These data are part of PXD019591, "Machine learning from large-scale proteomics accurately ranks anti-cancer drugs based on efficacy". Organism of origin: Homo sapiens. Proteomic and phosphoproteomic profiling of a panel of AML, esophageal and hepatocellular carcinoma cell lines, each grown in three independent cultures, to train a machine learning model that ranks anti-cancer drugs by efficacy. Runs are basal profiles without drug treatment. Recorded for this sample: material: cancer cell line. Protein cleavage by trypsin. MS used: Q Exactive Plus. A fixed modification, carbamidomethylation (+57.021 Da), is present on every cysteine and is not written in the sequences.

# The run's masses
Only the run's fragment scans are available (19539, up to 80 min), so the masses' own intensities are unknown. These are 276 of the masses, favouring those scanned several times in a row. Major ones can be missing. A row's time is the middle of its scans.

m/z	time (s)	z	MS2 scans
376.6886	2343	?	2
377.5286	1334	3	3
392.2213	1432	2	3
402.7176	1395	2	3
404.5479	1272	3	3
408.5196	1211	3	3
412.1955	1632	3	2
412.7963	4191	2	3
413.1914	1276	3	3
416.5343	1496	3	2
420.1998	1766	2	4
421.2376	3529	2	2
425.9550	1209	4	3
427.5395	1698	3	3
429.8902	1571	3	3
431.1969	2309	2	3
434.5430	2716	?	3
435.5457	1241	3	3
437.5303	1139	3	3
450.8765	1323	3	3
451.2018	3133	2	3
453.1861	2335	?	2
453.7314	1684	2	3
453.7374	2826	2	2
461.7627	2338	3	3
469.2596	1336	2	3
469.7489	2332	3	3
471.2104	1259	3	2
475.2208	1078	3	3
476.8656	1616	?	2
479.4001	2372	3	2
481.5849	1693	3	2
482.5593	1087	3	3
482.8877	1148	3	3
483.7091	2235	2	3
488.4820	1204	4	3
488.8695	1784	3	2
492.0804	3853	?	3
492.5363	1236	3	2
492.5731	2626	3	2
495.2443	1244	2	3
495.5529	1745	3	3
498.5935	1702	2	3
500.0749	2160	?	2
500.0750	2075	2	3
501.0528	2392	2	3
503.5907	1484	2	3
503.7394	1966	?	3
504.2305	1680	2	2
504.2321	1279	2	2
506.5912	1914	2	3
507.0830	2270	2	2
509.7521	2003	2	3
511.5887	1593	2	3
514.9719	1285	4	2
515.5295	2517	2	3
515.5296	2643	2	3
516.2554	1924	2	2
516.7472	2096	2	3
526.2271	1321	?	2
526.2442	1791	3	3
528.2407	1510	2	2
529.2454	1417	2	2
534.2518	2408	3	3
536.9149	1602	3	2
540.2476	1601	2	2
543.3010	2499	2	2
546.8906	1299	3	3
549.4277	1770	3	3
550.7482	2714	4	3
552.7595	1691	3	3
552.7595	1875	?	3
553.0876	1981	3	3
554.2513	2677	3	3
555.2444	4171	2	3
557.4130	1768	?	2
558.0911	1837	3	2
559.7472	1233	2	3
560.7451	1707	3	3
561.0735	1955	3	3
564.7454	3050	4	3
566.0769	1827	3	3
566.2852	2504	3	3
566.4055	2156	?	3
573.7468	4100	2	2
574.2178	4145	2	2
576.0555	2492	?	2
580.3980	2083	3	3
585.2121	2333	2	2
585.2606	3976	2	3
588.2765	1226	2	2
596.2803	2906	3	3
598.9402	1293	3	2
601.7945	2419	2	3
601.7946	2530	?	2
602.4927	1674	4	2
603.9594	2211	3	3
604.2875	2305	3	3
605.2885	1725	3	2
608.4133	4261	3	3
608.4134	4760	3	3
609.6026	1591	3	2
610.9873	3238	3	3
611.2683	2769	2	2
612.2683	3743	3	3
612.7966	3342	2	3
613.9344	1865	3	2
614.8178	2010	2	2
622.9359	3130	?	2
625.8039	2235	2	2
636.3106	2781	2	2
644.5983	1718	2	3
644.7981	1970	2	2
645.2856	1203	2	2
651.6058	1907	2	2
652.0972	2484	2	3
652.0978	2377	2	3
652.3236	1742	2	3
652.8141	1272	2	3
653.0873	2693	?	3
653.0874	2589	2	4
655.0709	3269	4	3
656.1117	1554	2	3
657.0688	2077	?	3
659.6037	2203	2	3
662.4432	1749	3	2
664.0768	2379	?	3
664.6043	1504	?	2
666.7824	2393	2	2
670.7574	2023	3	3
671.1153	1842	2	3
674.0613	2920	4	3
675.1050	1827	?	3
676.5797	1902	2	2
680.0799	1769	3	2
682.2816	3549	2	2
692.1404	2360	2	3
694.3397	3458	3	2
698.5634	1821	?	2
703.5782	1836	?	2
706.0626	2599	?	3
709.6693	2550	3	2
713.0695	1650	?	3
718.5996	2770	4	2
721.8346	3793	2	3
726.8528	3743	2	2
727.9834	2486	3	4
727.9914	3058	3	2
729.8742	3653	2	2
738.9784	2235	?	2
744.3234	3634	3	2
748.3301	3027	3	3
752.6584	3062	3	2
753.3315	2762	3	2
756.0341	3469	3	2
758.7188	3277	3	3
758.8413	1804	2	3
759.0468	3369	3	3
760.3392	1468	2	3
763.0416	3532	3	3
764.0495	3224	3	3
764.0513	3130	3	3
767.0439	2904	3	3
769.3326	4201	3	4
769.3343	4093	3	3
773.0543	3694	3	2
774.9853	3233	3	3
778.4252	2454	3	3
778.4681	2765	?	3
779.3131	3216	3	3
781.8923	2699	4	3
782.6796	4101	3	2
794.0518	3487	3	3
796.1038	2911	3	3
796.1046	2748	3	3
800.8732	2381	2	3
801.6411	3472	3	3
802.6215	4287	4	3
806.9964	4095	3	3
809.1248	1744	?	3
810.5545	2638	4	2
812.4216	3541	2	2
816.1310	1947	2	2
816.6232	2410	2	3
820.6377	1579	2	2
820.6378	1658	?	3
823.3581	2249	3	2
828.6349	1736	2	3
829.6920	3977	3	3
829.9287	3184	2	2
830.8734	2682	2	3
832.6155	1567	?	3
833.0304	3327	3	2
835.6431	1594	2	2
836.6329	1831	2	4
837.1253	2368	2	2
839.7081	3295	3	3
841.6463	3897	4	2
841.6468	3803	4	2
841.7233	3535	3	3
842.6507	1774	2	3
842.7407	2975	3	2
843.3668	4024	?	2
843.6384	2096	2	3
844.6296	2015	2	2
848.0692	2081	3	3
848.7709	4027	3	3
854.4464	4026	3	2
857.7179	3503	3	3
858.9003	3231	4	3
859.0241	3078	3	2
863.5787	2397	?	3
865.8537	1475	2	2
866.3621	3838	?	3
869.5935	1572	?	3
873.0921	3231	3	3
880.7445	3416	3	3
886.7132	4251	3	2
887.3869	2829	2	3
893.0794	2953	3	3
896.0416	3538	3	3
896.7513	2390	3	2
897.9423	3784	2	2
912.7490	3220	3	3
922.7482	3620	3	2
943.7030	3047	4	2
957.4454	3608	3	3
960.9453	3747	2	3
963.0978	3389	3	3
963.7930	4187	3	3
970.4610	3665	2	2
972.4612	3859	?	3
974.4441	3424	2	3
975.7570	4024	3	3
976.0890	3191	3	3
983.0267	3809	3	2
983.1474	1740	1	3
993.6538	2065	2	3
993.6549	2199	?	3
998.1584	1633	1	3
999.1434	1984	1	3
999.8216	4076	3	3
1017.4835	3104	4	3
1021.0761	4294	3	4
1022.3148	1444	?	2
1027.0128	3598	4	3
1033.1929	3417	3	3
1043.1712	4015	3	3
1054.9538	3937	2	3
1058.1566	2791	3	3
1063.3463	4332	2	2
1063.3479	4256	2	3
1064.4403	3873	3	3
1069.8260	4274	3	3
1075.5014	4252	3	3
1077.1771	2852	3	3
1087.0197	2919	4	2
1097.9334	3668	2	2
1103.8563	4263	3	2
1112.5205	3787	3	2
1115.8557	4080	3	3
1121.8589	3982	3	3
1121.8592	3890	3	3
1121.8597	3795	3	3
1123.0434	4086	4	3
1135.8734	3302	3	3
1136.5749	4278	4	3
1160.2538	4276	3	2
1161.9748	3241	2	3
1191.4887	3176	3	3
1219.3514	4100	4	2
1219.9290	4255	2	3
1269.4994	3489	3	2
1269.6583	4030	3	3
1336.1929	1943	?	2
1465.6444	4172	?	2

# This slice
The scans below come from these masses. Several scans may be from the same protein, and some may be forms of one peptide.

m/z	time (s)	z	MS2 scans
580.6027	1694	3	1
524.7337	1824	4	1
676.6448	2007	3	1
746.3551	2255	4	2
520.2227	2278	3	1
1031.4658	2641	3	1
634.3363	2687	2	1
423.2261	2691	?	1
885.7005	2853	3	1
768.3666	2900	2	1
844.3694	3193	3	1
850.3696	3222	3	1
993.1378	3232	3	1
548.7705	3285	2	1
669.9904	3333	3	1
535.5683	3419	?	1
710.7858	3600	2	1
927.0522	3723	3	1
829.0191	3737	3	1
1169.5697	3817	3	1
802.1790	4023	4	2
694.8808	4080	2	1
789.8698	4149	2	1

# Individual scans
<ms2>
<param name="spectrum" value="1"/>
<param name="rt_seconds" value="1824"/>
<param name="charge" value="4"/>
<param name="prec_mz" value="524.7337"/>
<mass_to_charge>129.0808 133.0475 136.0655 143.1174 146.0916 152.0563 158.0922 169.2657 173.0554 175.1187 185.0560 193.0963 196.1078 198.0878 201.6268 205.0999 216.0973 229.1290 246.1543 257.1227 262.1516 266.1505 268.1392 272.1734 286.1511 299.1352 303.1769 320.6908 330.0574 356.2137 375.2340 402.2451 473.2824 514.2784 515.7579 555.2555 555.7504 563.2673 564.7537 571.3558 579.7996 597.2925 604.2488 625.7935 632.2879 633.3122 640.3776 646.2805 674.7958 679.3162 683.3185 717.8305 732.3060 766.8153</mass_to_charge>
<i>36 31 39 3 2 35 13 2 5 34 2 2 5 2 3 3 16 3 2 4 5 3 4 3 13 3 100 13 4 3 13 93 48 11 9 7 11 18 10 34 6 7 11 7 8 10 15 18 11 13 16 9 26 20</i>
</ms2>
ID: GAQPGRHS(+79.97)VTGYGDCAVGAR
Confidence: 0.75
Competing matches: GAQPGRHSVT(+79.97)GYGDCAVGAR [0.20]
From: LIM domain-containing protein ajuba (AJUBA, Q96IF1)
Ions assigned (top candidate): y3 at 303.1769, y4 at 402.2451, y5 at 473.2824, y1 at 175.1187, b14^2 at 732.3060, b12^2 at 646.2805, b14-H3PO4^2 at 683.3185, y3-NH3 at 286.1511, y1-NH3 at 158.0922, b11-H2O^2 at 555.7504, b13^2 at 674.7958, y6 at 633.3122, b11^2 at 564.7537, b11-H3PO4^2 at 515.7579, b12-H3PO4^2 at 597.2925, internal-GD at 173.0554, b3 at 257.1227, a3 at 229.1290, y4^2 at 201.6268, y2 at 246.1543

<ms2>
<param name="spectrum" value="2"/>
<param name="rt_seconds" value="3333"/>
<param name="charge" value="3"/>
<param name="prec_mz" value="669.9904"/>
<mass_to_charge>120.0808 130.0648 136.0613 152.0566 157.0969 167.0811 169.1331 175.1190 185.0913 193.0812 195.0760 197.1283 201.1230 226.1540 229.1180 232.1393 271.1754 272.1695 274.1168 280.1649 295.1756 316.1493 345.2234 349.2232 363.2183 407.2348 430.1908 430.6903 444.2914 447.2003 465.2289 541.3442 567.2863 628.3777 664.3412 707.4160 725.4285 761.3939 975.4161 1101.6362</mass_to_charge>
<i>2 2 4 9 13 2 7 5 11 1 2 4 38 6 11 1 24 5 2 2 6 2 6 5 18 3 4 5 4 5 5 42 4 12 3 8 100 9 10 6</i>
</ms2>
ID: DLSTS(+79.97)PKPS(+79.97)PIPSPVLGR
Confidence: 0.80
Competing matches: DLST(+79.97)SPKPS(+79.97)PIPSPVLGR [0.15]
From: EH domain-binding protein 1 (EHBP1, Q8NDI1)
Ions assigned (top candidate): y7 at 725.4285, y5 at 541.3442, a2 at 201.1230, y5^2 at 271.1754, y7^2 at 363.2183, internal-PS-CO at 157.0969, y6 at 628.3777, internal-PS at 185.0913, b2 at 229.1180, b9-H3PO4 at 975.4161, y7-H2O at 707.4160, internal-PV-CO at 169.1331, internal-PK at 226.1540, y3 at 345.2234, y11-H3PO4 at 1101.6362, y1 at 175.1190, y4 at 444.2914, internal-PV at 197.1283, b3 at 316.1493, internal-PS-H2O at 167.0811, y2 at 232.1393

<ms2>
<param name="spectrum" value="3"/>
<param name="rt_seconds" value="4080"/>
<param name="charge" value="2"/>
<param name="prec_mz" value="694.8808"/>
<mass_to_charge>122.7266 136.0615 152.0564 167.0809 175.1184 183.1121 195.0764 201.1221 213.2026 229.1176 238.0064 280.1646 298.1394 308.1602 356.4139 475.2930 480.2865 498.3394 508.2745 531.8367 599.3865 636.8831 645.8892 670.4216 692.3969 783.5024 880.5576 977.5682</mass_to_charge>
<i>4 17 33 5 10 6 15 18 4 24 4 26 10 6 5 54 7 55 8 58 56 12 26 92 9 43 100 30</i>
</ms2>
ID: LDLS(+79.97)PLATPIIR
Confidence: 0.99
Competing matches: n/a
From: Cyclic AMP-dependent transcription factor ATF-2 (ATF2, P15336)
Ions assigned: y8 at 880.5576, y6 at 670.4216, y10-H3PO4^2 at 531.8367, y5 at 599.3865, y4 at 498.3394, y9-H3PO4^2 at 475.2930, y7 at 783.5024, p-H3PO4^2 at 645.8892, b2 at 229.1176, a2 at 201.1221, y1 at 175.1184, b7-H3PO4 at 692.3969, b5-H3PO4 at 508.2745

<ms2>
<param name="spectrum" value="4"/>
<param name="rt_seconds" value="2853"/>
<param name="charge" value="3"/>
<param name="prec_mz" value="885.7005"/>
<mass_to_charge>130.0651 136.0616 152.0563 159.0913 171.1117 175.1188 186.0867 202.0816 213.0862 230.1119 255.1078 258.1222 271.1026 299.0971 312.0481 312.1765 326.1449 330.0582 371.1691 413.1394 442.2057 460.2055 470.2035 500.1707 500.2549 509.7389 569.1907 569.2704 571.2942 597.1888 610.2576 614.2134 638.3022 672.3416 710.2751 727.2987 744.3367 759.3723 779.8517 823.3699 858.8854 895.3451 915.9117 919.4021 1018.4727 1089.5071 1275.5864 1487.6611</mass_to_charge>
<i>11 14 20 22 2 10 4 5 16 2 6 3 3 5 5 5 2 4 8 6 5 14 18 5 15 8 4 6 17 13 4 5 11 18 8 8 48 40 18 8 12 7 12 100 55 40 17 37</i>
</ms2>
ID: SNS(+79.97)DNNLNASAPDWAVCSTATSHR
Confidence: 0.95
Competing matches: n/a
From: SH3 and multiple ankyrin repeat domains protein 2 (SHANK2, Q9UPX8)
Ions assigned: y8 at 919.4021, y9 at 1018.4727, y13^2 at 744.3367, y10 at 1089.5071, y7 at 759.3723, y13 at 1487.6611, imm(W) at 159.0913, internal-APDW at 470.2035, y14^2 at 779.8517, y6 at 672.3416, y11 at 1275.5864, y5 at 571.2942, internal-PD at 213.0862, y4 at 500.2549, y8^2 at 460.2055, y17^2 at 915.9117, y16^2 at 858.8854, y11^2 at 638.3022, y1 at 175.1188, y15^2 at 823.3699, b7-H3PO4 at 727.2987, y9^2 at 509.7389, internal-PDWAV at 569.2704, b6-H3PO4 at 614.2134, b5-H3PO4 at 500.1707, b2 at 202.0816, y2 at 312.1765, internal-NA at 186.0867, internal-WA at 258.1222, b3-H3PO4 at 271.1026, internal-ASA at 230.1119, internal-TSH at 326.1449, internal-AV at 171.1117

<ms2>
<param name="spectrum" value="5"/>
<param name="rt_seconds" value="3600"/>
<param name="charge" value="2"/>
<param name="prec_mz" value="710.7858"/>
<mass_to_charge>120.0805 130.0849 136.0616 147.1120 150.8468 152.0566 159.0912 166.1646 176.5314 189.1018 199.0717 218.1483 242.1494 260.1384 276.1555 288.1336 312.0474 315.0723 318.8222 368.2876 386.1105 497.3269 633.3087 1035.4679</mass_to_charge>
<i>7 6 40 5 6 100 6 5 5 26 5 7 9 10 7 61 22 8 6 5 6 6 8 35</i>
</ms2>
ID: S(+79.97)FASEWDEIEK
Confidence: 0.99
Competing matches: n/a
From: Ankyrin repeat and SAM domain-containing protein 1A (ANKS1A, Q92625)
Ions assigned: b3-H3PO4 at 288.1336, y8 at 1035.4679, y5 at 633.3087, b2 at 315.0723, y2 at 276.1555, imm(F) at 120.0805, y1-NH3 at 130.0849, b3 at 386.1105, imm(W) at 159.0912, y1 at 147.1120

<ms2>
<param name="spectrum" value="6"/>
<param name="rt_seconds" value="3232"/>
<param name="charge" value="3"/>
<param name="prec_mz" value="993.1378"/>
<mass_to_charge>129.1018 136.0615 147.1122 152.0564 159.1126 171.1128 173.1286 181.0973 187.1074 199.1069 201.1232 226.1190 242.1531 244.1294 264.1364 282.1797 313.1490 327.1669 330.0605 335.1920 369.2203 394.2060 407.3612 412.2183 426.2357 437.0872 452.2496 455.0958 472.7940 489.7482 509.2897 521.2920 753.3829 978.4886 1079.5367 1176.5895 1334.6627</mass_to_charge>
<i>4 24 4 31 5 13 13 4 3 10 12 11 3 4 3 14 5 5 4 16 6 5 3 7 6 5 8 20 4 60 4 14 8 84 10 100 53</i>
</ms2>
ID: LSVGSVTSRPS(+79.97)T(+79.97)PTLGTPTPQTMSVSTK
Confidence: 0.15
Competing matches: LSVGS(+79.97)VTSRPST(+79.97)PTLGTPTPQTMSVSTK [0.15]; LSVGSVTS(+79.97)RPST(+79.97)PTLGTPTPQTMSVSTK [0.15]; LSVGSVT(+79.97)SRPST(+79.97)PTLGTPTPQTMSVSTK [0.10]
From: Transcription initiation factor TFIID subunit 9 (TAF9, Q16594), if the peptide is right
Ions assigned (top candidate): y11 at 1176.5895, y9 at 978.4886, y9^2 at 489.7482, y13 at 1334.6627, y3 at 335.1920, b3-H2O at 282.1797, y5 at 521.2920, a2 at 173.1286, internal-LG at 171.1128, b2 at 201.1232, internal-PQ at 226.1190, internal-PT at 199.1069, y10 at 1079.5367, y7 at 753.3829, b5-H2O at 426.2357, internal-TPQ at 327.1669, internal-SV-CO at 159.1126, y1 at 147.1122, internal-PT-H2O at 181.0973, internal-SVG at 244.1294, y1-H2O at 129.1018, internal-SV at 187.1074

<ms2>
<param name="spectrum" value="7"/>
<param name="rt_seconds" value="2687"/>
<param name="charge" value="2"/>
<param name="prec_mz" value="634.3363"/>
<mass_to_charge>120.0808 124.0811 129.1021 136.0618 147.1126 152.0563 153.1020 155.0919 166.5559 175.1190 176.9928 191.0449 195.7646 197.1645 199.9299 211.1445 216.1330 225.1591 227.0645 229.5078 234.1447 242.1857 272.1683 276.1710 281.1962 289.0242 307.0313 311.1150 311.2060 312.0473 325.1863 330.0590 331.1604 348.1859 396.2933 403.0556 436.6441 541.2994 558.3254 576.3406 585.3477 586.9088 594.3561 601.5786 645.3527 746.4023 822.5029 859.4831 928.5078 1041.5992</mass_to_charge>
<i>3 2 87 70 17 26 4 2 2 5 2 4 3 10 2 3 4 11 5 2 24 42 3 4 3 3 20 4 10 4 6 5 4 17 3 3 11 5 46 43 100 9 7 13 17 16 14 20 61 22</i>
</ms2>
ID: KLS(+79.97)LTSPLNSK
Confidence: 0.99
Competing matches: n/a
From: Ras-specific guanine nucleotide-releasing factor 2 (RASGRF2, O14827)
Ions assigned: p-H3PO4^2 at 585.3477, y1-H2O at 129.1021, y9-H3PO4 at 928.5078, y5 at 558.3254, b2 at 242.1857, y2 at 234.1447, y10-H3PO4 at 1041.5992, y8 at 859.4831, y6 at 645.3527, y3 at 348.1859, y1 at 147.1126, y7 at 746.4023, b8-H3PO4 at 822.5029, b2-NH3 at 225.1591, b3-H3PO4 at 311.2060, internal-PLN at 325.1863, y5-NH3 at 541.2994, y3-NH3 at 331.1604, y2-H2O at 216.1330, internal-PL at 211.1445

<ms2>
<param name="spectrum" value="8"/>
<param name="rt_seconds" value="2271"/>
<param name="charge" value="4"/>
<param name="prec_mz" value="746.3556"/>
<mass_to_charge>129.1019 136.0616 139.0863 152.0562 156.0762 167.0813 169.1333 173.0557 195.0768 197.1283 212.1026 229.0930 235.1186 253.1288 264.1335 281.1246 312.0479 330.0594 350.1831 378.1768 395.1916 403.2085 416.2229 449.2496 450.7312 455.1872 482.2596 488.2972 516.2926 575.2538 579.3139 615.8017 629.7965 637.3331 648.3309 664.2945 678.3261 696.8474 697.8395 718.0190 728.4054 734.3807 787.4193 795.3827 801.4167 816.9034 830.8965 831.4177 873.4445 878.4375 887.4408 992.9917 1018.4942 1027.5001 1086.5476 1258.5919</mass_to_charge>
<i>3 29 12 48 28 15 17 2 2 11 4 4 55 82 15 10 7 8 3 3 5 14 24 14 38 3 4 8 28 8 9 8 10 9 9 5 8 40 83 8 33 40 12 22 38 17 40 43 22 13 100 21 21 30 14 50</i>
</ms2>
ID: GDGPGAPRPGSTAHPPHAIPNS(+79.97)PPSTPVPH
Confidence: 0.99
Competing matches: n/a
From: Sickle tail protein homolog (KIAA1217, Q5T5P2)
Ions assigned: b19^2 at 887.4408, y2 at 253.1288, y2-H2O at 235.1186, b14 at 1258.5919, b18^2 at 830.8965, y7 at 734.3807, y9-H3PO4^2 at 450.7312, b22-H3PO4^2 at 1027.5001, y1 at 156.0762, internal-PPHAI at 516.2926, y8^2 at 416.2229, b17^2 at 795.3827, b21^2 at 992.9917, internal-PV-CO at 169.1333, y4 at 449.2496, internal-AHPP at 403.2085, b19-H2O^2 at 878.4375, internal-PV at 197.1283, b14^2 at 629.7965, internal-PPSTPV at 579.3139, y6 at 637.3331, y13-H3PO4^2 at 648.3309, b15^2 at 678.3261, internal-PSTPV at 482.2596, internal-PN at 212.1026, b6 at 455.1872, b2 at 173.0557

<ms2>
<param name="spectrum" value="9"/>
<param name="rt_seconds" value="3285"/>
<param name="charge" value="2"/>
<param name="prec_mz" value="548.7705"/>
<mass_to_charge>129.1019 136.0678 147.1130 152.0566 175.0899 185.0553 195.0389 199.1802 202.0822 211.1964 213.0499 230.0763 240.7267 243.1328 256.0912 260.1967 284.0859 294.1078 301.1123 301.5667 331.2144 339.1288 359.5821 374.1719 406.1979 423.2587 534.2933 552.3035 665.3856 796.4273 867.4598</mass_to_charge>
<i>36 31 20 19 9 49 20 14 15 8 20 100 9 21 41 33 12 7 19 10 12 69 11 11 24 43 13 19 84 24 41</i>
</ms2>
ID: DNAMLEYLK
Confidence: 0.99
Competing matches: n/a
From: Ezrin (EZR, P15311)
Ions assigned: b2 at 230.0763, y5 at 665.3856, y3 at 423.2587, y7 at 867.4598, y1-H2O at 129.1019, y2 at 260.1967, internal-LEY at 406.1979, y6 at 796.4273, internal-LE at 243.1328, b2-NH3 at 213.0499, y1 at 147.1130, b3 at 301.1123, y4 at 552.3035, a2 at 202.0822, y4-H2O at 534.2933, b3-NH3 at 284.0859, internal-MLE at 374.1719

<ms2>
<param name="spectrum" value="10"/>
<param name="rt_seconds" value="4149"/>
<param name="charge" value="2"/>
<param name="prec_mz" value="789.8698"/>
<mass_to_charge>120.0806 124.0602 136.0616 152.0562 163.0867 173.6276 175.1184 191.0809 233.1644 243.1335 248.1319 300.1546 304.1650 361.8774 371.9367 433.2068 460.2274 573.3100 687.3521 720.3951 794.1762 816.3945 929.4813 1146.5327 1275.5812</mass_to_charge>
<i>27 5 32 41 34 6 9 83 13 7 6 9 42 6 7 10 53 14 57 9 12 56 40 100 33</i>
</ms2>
ID: (+43.01)-FIEGCLENLGNNR
Confidence: 0.90
Competing matches: n/a
From: Ubiquitin carboxyl-terminal hydrolase 34 (USP34, Q70CQ2)
Ions assigned: y10 at 1146.5327, b1 at 191.0809, y6 at 687.3521, y7 at 816.3945, y4 at 460.2274, b2 at 304.1650, y8 at 929.4813, a1 at 163.0867, y11 at 1275.5812, imm(F) at 120.0806, y5 at 573.3100, b3 at 433.2068, y1 at 175.1184, internal-IEG at 300.1546, internal-IE at 243.1335

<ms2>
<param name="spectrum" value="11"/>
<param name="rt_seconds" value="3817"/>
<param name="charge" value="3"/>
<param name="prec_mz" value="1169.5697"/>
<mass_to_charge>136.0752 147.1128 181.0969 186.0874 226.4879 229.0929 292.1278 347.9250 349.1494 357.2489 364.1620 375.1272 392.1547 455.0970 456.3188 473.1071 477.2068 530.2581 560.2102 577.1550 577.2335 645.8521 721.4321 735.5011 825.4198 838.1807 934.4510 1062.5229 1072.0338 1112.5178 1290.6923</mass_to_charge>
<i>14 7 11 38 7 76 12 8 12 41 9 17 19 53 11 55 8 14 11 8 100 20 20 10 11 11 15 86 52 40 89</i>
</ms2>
ID: (+43.01)-GQYQGLSQDPNSLSNLDQDLPNNMIHQVPIK
Confidence: 0.35
Competing matches: n/a
From: UDP-glucose:glycoprotein glucosyltransferase 1 (UGGT1, Q9NYU2), if the peptide is right
Ions assigned: b5 at 577.2335, y11 at 1290.6923, b2 at 229.0929, y3 at 357.2489, internal-QG at 186.0874, y6 at 721.4321, y11^2 at 645.8521, b3 at 392.1547, b3-NH3 at 375.1272, imm(Y) at 136.0752, internal-YQG at 349.1494, internal-QY at 292.1278, b5-NH3 at 560.2102, y4 at 456.3188, a3 at 364.1620, internal-QYQG at 477.2068, y1 at 147.1128

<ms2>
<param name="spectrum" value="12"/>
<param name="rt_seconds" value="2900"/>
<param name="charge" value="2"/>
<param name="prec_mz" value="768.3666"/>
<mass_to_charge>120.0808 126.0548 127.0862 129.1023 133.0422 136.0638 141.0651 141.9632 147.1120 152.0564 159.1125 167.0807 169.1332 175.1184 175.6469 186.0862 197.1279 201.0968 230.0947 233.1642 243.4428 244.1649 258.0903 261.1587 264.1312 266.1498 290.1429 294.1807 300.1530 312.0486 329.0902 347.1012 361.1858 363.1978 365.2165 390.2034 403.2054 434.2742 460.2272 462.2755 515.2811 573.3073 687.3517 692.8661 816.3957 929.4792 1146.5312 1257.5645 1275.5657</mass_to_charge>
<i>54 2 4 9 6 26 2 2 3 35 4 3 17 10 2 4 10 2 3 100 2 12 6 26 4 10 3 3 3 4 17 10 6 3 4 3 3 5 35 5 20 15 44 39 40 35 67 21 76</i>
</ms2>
Compared with scan 10, this peptide measures about 43.01 Da lighter. The peaks in common include that scan's y1, y4, y5, y6, y7, y8, y10 and y11. Shifted by that mass: scan 10's b2 to 261.1587, b3 to 390.2034.
ID: FIEGCLENLGNNR
Confidence: 0.99
Competing matches: n/a
From: Ubiquitin carboxyl-terminal hydrolase 34 (USP34, Q70CQ2)
Ions assigned: a2 at 233.1642, y11 at 1275.5657, y10 at 1146.5312, imm(F) at 120.0808, y6 at 687.3517, y7 at 816.3957, y4 at 460.2272, y8 at 929.4792, b2 at 261.1587, y11-H2O at 1257.5645, internal-EGC-H2O at 329.0902, y5 at 573.3073, y1 at 175.1184, internal-EGC at 347.1012, imm(C(cam)) at 133.0422, y3 at 403.2054, b3 at 390.2034, internal-IEG at 300.1530

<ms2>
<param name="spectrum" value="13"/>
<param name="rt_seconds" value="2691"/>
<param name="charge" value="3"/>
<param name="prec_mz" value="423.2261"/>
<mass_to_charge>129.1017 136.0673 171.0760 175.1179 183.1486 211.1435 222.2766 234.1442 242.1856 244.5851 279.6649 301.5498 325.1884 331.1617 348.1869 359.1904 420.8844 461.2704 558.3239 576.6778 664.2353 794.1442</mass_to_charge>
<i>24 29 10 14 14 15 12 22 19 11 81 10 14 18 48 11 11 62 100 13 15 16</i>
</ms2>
ID: KLSLTS(+79.97)PLNSK
Confidence: 0.45
Competing matches: KLS(+79.97)LTSPLNSK [0.35]; KLSLT(+79.97)SPLNSK [0.20]
From: Ras-specific guanine nucleotide-releasing factor 2 (RASGRF2, O14827)
Ions assigned (top candidate): y5 at 558.3239, y5^2 at 279.6649, y4 at 461.2704, y3 at 348.1869, y1-H2O at 129.1017, y2 at 234.1442, b2 at 242.1856, y3-NH3 at 331.1617, internal-PL at 211.1435, internal-PL-CO at 183.1486, internal-PLN at 325.1884

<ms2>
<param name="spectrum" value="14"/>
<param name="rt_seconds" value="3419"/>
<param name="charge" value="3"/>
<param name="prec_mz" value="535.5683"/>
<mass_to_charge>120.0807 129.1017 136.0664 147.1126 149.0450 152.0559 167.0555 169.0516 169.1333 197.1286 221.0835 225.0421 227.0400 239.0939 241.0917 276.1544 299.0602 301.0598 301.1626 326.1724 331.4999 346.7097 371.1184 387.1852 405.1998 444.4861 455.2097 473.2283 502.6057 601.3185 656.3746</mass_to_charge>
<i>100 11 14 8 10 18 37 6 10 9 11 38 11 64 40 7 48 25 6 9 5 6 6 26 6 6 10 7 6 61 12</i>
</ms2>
ID: VDS(+79.97)TTCLFPVEEK
Confidence: 0.45
Competing matches: VDST(+79.97)TCLFPVEEK [0.25]; VDSTT(+79.97)CLFPVEEK [0.20]
From: Glutamine--fructose-6-phosphate aminotransferase [isomerizing] 1 (GFPT1, Q06210)
Ions assigned (top candidate): imm(F) at 120.0807, y5 at 601.3185, y3-H2O at 387.1852, y1-H2O at 129.1017, internal-PVEE at 455.2097, internal-PVE at 326.1724, y1 at 147.1126, y2 at 276.1544, y3 at 405.1998, y5^2 at 301.1626

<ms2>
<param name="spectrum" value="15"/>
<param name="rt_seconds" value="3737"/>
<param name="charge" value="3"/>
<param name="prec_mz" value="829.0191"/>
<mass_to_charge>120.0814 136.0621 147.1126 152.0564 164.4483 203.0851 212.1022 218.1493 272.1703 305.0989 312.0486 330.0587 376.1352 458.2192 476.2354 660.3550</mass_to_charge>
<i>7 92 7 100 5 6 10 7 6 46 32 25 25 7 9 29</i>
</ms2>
ID: (+42.01)-MMATPNQTACNAES(+79.97)PVALEEAK
Confidence: 0.75
Competing matches: (+42.01)-MMAT(+79.97)PNQTACNAESPVALEEAK [0.10]
From: Protein HEXIM2 (HEXIM2, Q96MH2)
Ions assigned (top candidate): b2 at 305.0989, y6 at 660.3550, b3 at 376.1352, y4 at 476.2354, y4-H2O at 458.2192, y1 at 147.1126, y2 at 218.1493

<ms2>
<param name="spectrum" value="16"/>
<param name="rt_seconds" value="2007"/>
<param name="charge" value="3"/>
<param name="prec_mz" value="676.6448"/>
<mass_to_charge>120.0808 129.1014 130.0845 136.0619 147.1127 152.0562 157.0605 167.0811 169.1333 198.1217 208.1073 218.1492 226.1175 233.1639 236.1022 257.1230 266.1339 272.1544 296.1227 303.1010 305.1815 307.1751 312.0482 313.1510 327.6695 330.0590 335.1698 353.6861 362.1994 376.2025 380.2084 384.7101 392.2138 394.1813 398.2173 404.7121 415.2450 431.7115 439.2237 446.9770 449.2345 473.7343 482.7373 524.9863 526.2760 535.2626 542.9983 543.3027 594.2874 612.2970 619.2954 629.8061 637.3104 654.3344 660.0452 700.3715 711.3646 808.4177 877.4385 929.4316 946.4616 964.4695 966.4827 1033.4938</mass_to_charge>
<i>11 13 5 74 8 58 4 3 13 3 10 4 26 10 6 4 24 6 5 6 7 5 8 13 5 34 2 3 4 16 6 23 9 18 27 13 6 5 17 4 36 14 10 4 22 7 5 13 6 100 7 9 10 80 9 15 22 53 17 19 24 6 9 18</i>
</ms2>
ID: FIHQQPQSSS(+79.97)PVYGSSAK
Confidence: 0.98
Competing matches: n/a
From: Paxillin (PXN, P49023)
Ions assigned: y6 at 612.2970, b5 at 654.3344, y8 at 808.4177, y5 at 449.2345, b3 at 398.2173, internal-QP at 226.1175, y7 at 711.3646, b4 at 526.2760, internal-HQQ at 394.1813, y9-H3PO4 at 877.4385, y9-H3PO4^2 at 439.2237, y8^2 at 404.7121, y1-H2O at 129.1014, internal-PQS at 313.1510, imm(F) at 120.0808, b5-NH3 at 637.3104, a2 at 233.1639, y10-H3PO4^2 at 482.7373, b8 at 966.4827, y4 at 392.2138, y1 at 147.1127, y3 at 305.1815, y10-H3PO4 at 964.4695, y6-H2O at 594.2874, b3-H2O at 380.2084, b7-NH3^2 at 431.7115, b5^2 at 327.6695, y1-NH3 at 130.0845, y2 at 218.1492, internal-QQ at 257.1230, internal-QP-CO at 198.1217

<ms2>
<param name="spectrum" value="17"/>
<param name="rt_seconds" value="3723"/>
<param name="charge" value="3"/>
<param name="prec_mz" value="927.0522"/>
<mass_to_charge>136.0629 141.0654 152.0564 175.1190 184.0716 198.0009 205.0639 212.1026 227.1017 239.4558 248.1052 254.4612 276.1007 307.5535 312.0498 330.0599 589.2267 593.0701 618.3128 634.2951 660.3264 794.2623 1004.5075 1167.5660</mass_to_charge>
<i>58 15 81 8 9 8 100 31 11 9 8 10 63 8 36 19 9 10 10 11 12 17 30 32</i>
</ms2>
ID: M(+15.99)GAPESGLAEYLFDKHTLGDS(+79.97)DNES
Confidence: 0.20
Competing matches: M(+15.99)GAPESGLAEYLFDKHTLGDSDNES(+79.97) [0.15]; M(+15.99)GAPESGLAEYLFDKHT(+79.97)LGDSDNES [0.10]; M(+15.99)GAPESGLAEY(+79.97)LFDKHTLGDSDNES [0.10]
From: Ferritin heavy chain (FTH1, P02794), if the peptide is right
Ions assigned (top candidate): b2 at 205.0639, b3 at 276.1007, b3-CH4SO at 212.1026, b2-CH4SO at 141.0654, b6 at 589.2267, a3 at 248.1052

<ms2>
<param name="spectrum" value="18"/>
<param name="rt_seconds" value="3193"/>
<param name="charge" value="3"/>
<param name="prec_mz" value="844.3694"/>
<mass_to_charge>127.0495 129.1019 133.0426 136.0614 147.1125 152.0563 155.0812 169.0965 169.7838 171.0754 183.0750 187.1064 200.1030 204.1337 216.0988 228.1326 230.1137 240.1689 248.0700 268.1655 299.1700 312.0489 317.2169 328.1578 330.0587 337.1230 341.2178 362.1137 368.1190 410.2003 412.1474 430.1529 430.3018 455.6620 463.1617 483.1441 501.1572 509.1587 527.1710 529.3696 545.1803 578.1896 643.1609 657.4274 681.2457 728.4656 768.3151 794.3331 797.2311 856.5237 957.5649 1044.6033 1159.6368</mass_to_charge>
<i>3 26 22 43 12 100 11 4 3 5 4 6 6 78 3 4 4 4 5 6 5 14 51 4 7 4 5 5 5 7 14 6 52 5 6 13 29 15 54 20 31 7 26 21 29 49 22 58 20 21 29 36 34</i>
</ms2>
ID: TS(+79.97)GSDDPGICSNTDSTQAQVLLGK
Confidence: 0.55
Competing matches: T(+79.97)SGSDDPGICSNTDSTQAQVLLGK [0.25]; TSGS(+79.97)DDPGICSNTDSTQAQVLLGK [0.20]
From: EH domain-binding protein 1 (EHBP1, Q8NDI1)
Ions assigned (top candidate): y2 at 204.1337, y4 at 430.3018, y3 at 317.2169, y7 at 728.4656, y10 at 1044.6033, y11 at 1159.6368, b6-H3PO4 at 545.1803, y9 at 957.5649, b6 at 643.1609, y1-H2O at 129.1019, imm(C(cam)) at 133.0426, y8 at 856.5237, y6 at 657.4274, b8 at 797.2311, y5 at 529.3696, y1 at 147.1125, internal-PG at 155.0812, internal-QA at 200.1030, y2-NH3 at 187.1064, internal-PGI at 268.1655, internal-CSNT at 463.1617, b5-H3PO4 at 430.1529, b2-H3PO4 at 171.0754, internal-QVL at 341.2178, internal-CSN at 362.1137, internal-AQV at 299.1700, internal-CS at 248.0700, internal-TQ at 230.1137, internal-QV at 228.1326, internal-NT at 216.0988

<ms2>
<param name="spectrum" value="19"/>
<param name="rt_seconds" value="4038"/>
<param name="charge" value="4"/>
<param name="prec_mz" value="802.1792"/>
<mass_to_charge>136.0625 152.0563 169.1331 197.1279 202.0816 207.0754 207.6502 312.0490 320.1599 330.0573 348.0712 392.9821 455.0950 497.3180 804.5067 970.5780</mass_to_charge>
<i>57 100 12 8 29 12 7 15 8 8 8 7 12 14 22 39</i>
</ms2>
ID: NSNPVIAELSQAINSGTLLSKPS(+79.97)PPLPPKR
Confidence: 0.60
Competing matches: n/a
From: Phosphatase and actin regulator 4 (PHACTR4, Q8IZ21), if the peptide is right
Ions assigned: y9-H3PO4 at 970.5780, b2 at 202.0816, y7 at 804.5067, y4 at 497.3180

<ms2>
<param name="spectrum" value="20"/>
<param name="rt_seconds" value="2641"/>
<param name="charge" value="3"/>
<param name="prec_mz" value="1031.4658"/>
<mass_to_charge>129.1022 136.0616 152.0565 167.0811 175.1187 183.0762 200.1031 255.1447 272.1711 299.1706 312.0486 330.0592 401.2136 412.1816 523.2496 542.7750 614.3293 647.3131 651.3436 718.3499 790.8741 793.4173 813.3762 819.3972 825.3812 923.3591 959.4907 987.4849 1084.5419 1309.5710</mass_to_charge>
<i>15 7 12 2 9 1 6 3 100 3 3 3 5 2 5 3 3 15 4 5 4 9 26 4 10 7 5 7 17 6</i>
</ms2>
ID: AAKPGPAEAPS(+79.97)PTASPSGDAS(+79.97)PPATAPYDPR picked at isotope +1
Confidence: 0.40
Competing matches: AAKPGPAEAPSPTAS(+79.97)PSGDAS(+79.97)PPATAPYDPR picked at isotope +1 [0.25]; AAKPGPAEAPS(+79.97)PTAS(+79.97)PSGDASPPATAPYDPR picked at isotope +1 [0.05]; AAKPGPAEAPS(+79.97)PTASPS(+79.97)GDASPPATAPYDPR picked at isotope +1 [0.05]
From: Zinc finger CCCH domain-containing protein 4 (ZC3H4, Q9UPT8), if the peptide is right
Ions assigned (top candidate): y2 at 272.1711, y10 at 1084.5419, y5 at 647.3131, y1 at 175.1187, b9 at 793.4173, y9 at 987.4849, b14-NH3 at 1309.5710, b11-H3PO4 at 959.4907, internal-PGPAEA at 523.2496, y6 at 718.3499, y7 at 819.3972, y16-H3PO4^2 at 790.8741, y10^2 at 542.7750, y2-NH3 at 255.1447

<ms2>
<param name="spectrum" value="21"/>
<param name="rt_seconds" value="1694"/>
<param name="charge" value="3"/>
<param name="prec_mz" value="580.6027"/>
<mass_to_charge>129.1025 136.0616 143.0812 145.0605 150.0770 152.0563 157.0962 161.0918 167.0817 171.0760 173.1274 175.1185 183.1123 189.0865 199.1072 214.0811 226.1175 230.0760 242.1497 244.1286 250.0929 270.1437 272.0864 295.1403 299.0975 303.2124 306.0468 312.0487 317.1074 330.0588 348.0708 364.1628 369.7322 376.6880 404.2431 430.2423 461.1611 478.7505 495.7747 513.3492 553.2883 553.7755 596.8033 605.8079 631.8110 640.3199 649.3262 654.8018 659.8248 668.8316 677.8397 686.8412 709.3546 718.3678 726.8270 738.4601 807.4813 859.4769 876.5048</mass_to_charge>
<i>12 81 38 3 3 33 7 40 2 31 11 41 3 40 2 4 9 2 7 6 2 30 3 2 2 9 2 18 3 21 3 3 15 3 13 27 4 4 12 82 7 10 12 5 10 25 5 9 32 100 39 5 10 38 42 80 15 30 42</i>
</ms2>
ID: STVGSSDNSS(+79.97)PQPLKR
Confidence: 0.99
Competing matches: n/a
From: Doublecortin domain-containing protein 2 (DCDC2, Q9UHG0)
Ions assigned: y4 at 513.3492, y6 at 738.4601, y13^2 at 726.8270, y1 at 175.1185, b2 at 189.0865, a2 at 161.0918, y13-H3PO4^2 at 677.8397, b2-H2O at 171.0760, b3-H2O at 270.1437, y7-H3PO4 at 807.4813, y6^2 at 369.7322, y7-H3PO4^2 at 404.2431, internal-VG-CO at 129.1025, y9^2 at 553.7755, internal-PQ at 226.1175, y2 at 303.2124, y11^2 at 654.8018, internal-VG at 157.0962, internal-VGS at 244.1286, y12-H3PO4^2 at 649.3262, y11-H3PO4^2 at 605.8079, internal-GS at 145.0605, internal-SDN at 317.1074, internal-DN at 230.0760, internal-SDN-H2O at 299.0975

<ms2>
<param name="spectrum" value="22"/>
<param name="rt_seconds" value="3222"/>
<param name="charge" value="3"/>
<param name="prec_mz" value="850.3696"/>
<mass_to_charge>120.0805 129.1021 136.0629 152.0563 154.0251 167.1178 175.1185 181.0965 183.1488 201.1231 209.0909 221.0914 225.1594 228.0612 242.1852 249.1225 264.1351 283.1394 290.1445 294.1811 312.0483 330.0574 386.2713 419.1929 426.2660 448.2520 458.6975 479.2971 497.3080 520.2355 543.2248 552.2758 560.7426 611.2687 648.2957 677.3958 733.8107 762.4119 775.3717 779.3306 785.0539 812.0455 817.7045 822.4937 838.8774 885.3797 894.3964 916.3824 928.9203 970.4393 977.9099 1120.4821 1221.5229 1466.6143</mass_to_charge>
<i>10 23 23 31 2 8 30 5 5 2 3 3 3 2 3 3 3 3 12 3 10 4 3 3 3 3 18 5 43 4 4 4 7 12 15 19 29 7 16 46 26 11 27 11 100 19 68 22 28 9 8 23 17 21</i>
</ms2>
ID: KLTAT(+79.97)PT(+79.97)PLGGMTGFHMQTEDR
Confidence: 0.75
Competing matches: KLT(+79.97)ATPT(+79.97)PLGGMTGFHMQTEDR [0.20]
From: Splicing factor 3B subunit 1 (SF3B1, O75533)
Ions assigned (top candidate): y15^2 at 838.8774, y6 at 779.3306, b5-H3PO4 at 497.3080, y1 at 175.1185, y13^2 at 733.8107, y17-H3PO4^2 at 928.9203, p-H3PO4^3 at 817.7045, y9 at 1120.4821, y7 at 916.3824, y13 at 1466.6143, y7^2 at 458.6975, y10 at 1221.5229, b7-H3PO4 at 775.3717, y5 at 648.2957, y2 at 290.1445, y10^2 at 611.2687, imm(F) at 120.0805, y17^2 at 977.9099, y9^2 at 560.7426, y4 at 520.2355, b2-NH3 at 225.1594, b2 at 242.1852, y3 at 419.1929

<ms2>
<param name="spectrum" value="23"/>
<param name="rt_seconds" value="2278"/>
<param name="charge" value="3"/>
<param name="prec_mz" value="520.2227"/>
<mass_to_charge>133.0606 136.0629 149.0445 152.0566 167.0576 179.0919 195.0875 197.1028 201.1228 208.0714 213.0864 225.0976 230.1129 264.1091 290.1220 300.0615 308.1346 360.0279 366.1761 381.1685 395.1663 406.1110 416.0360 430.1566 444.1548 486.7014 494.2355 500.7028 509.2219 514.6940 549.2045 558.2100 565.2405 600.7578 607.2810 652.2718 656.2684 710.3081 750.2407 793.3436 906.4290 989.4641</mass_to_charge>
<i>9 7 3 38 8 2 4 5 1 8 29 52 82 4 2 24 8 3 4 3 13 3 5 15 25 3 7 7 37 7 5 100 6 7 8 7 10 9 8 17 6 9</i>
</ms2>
ID: SHT(+79.97)SEGAHLDITPN
Confidence: 0.85
Competing matches: SHTS(+79.97)EGAHLDITPN [0.15]
From: Protein NDRG1 (NDRG1, Q92597)
Ions assigned (top candidate): b10^2 at 558.2100, y2 at 230.1129, b2 at 225.0976, b10-H3PO4^2 at 509.2219, y2-NH3 at 213.0864, b8^2 at 444.1548, b4-H3PO4 at 395.1663, b12-H2O^2 at 656.2684, y1 at 133.0606, b7 at 750.2407, b3-H3PO4 at 308.1346, b7-H3PO4 at 652.2718, b10-H2O^2 at 549.2045, a2 at 197.1028, internal-HLD at 366.1761, b3 at 406.1110

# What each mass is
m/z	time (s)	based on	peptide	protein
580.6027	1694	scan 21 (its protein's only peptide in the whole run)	STVGSSDNSS(+79.97)PQPLKR	DCDC2 (rests on one peptide)
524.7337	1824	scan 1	GAQPGRHS(+79.97)VTGYGDCAVGAR (site uncertain)	AJUBA
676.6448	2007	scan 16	FIHQQPQSSS(+79.97)PVYGSSAK	PXN
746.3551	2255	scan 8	GDGPGAPRPGSTAHPPHAIPNS(+79.97)PPSTPVPH	KIAA1217
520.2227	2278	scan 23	SHT(+79.97)SEGAHLDITPN (site uncertain)	NDRG1
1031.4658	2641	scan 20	AAKPGPAEAPS(+79.97)PTASPSGDAS(+79.97)PPATAPYDPR picked at isotope +1 (only a guess)	ZC3H4, if the peptide is right
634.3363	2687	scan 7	KLS(+79.97)LTSPLNSK	RASGRF2
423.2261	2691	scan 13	KLSLTS(+79.97)PLNSK (site uncertain)	RASGRF2
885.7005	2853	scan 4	SNS(+79.97)DNNLNASAPDWAVCSTATSHR	SHANK2
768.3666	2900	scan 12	FIEGCLENLGNNR	USP34
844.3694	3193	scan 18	TS(+79.97)GSDDPGICSNTDSTQAQVLLGK (site uncertain)	EHBP1
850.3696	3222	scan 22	KLTAT(+79.97)PT(+79.97)PLGGMTGFHMQTEDR (site uncertain)	SF3B1
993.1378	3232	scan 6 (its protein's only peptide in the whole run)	LSVGSVTSRPS(+79.97)T(+79.97)PTLGTPTPQTMSVSTK (only a guess)	TAF9, if the peptide is right (rests on one peptide)
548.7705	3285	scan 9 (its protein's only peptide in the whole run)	DNAMLEYLK	EZR (rests on one peptide)
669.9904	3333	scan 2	DLSTS(+79.97)PKPS(+79.97)PIPSPVLGR (site uncertain)	EHBP1
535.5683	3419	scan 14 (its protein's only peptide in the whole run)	VDS(+79.97)TTCLFPVEEK (site uncertain)	GFPT1 (rests on one peptide)
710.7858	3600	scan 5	S(+79.97)FASEWDEIEK	ANKS1A
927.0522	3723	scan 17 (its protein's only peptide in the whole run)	M(+15.99)GAPESGLAEYLFDKHTLGDS(+79.97)DNES (only a guess)	FTH1, if the peptide is right (rests on one peptide)
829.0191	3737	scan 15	(+42.01)-MMATPNQTACNAES(+79.97)PVALEEAK (site uncertain)	HEXIM2
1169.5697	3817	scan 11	(+43.01)-GQYQGLSQDPNSLSNLDQDLPNNMIHQVPIK (only a guess)	UGGT1, if the peptide is right
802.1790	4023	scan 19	NSNPVIAELSQAINSGTLLSKPS(+79.97)PPLPPKR (uncertain)	PHACTR4, if the peptide is right
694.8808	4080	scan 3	LDLS(+79.97)PLATPIIR	ATF2
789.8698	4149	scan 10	(+43.01)-FIEGCLENLGNNR	USP34

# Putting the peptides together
- Scans 2 and 18: 2 peptides of EH domain-binding protein 1 (EHBP1, Q8NDI1). These scans cover residues 424-441 and 663-686 of its 1231 residues.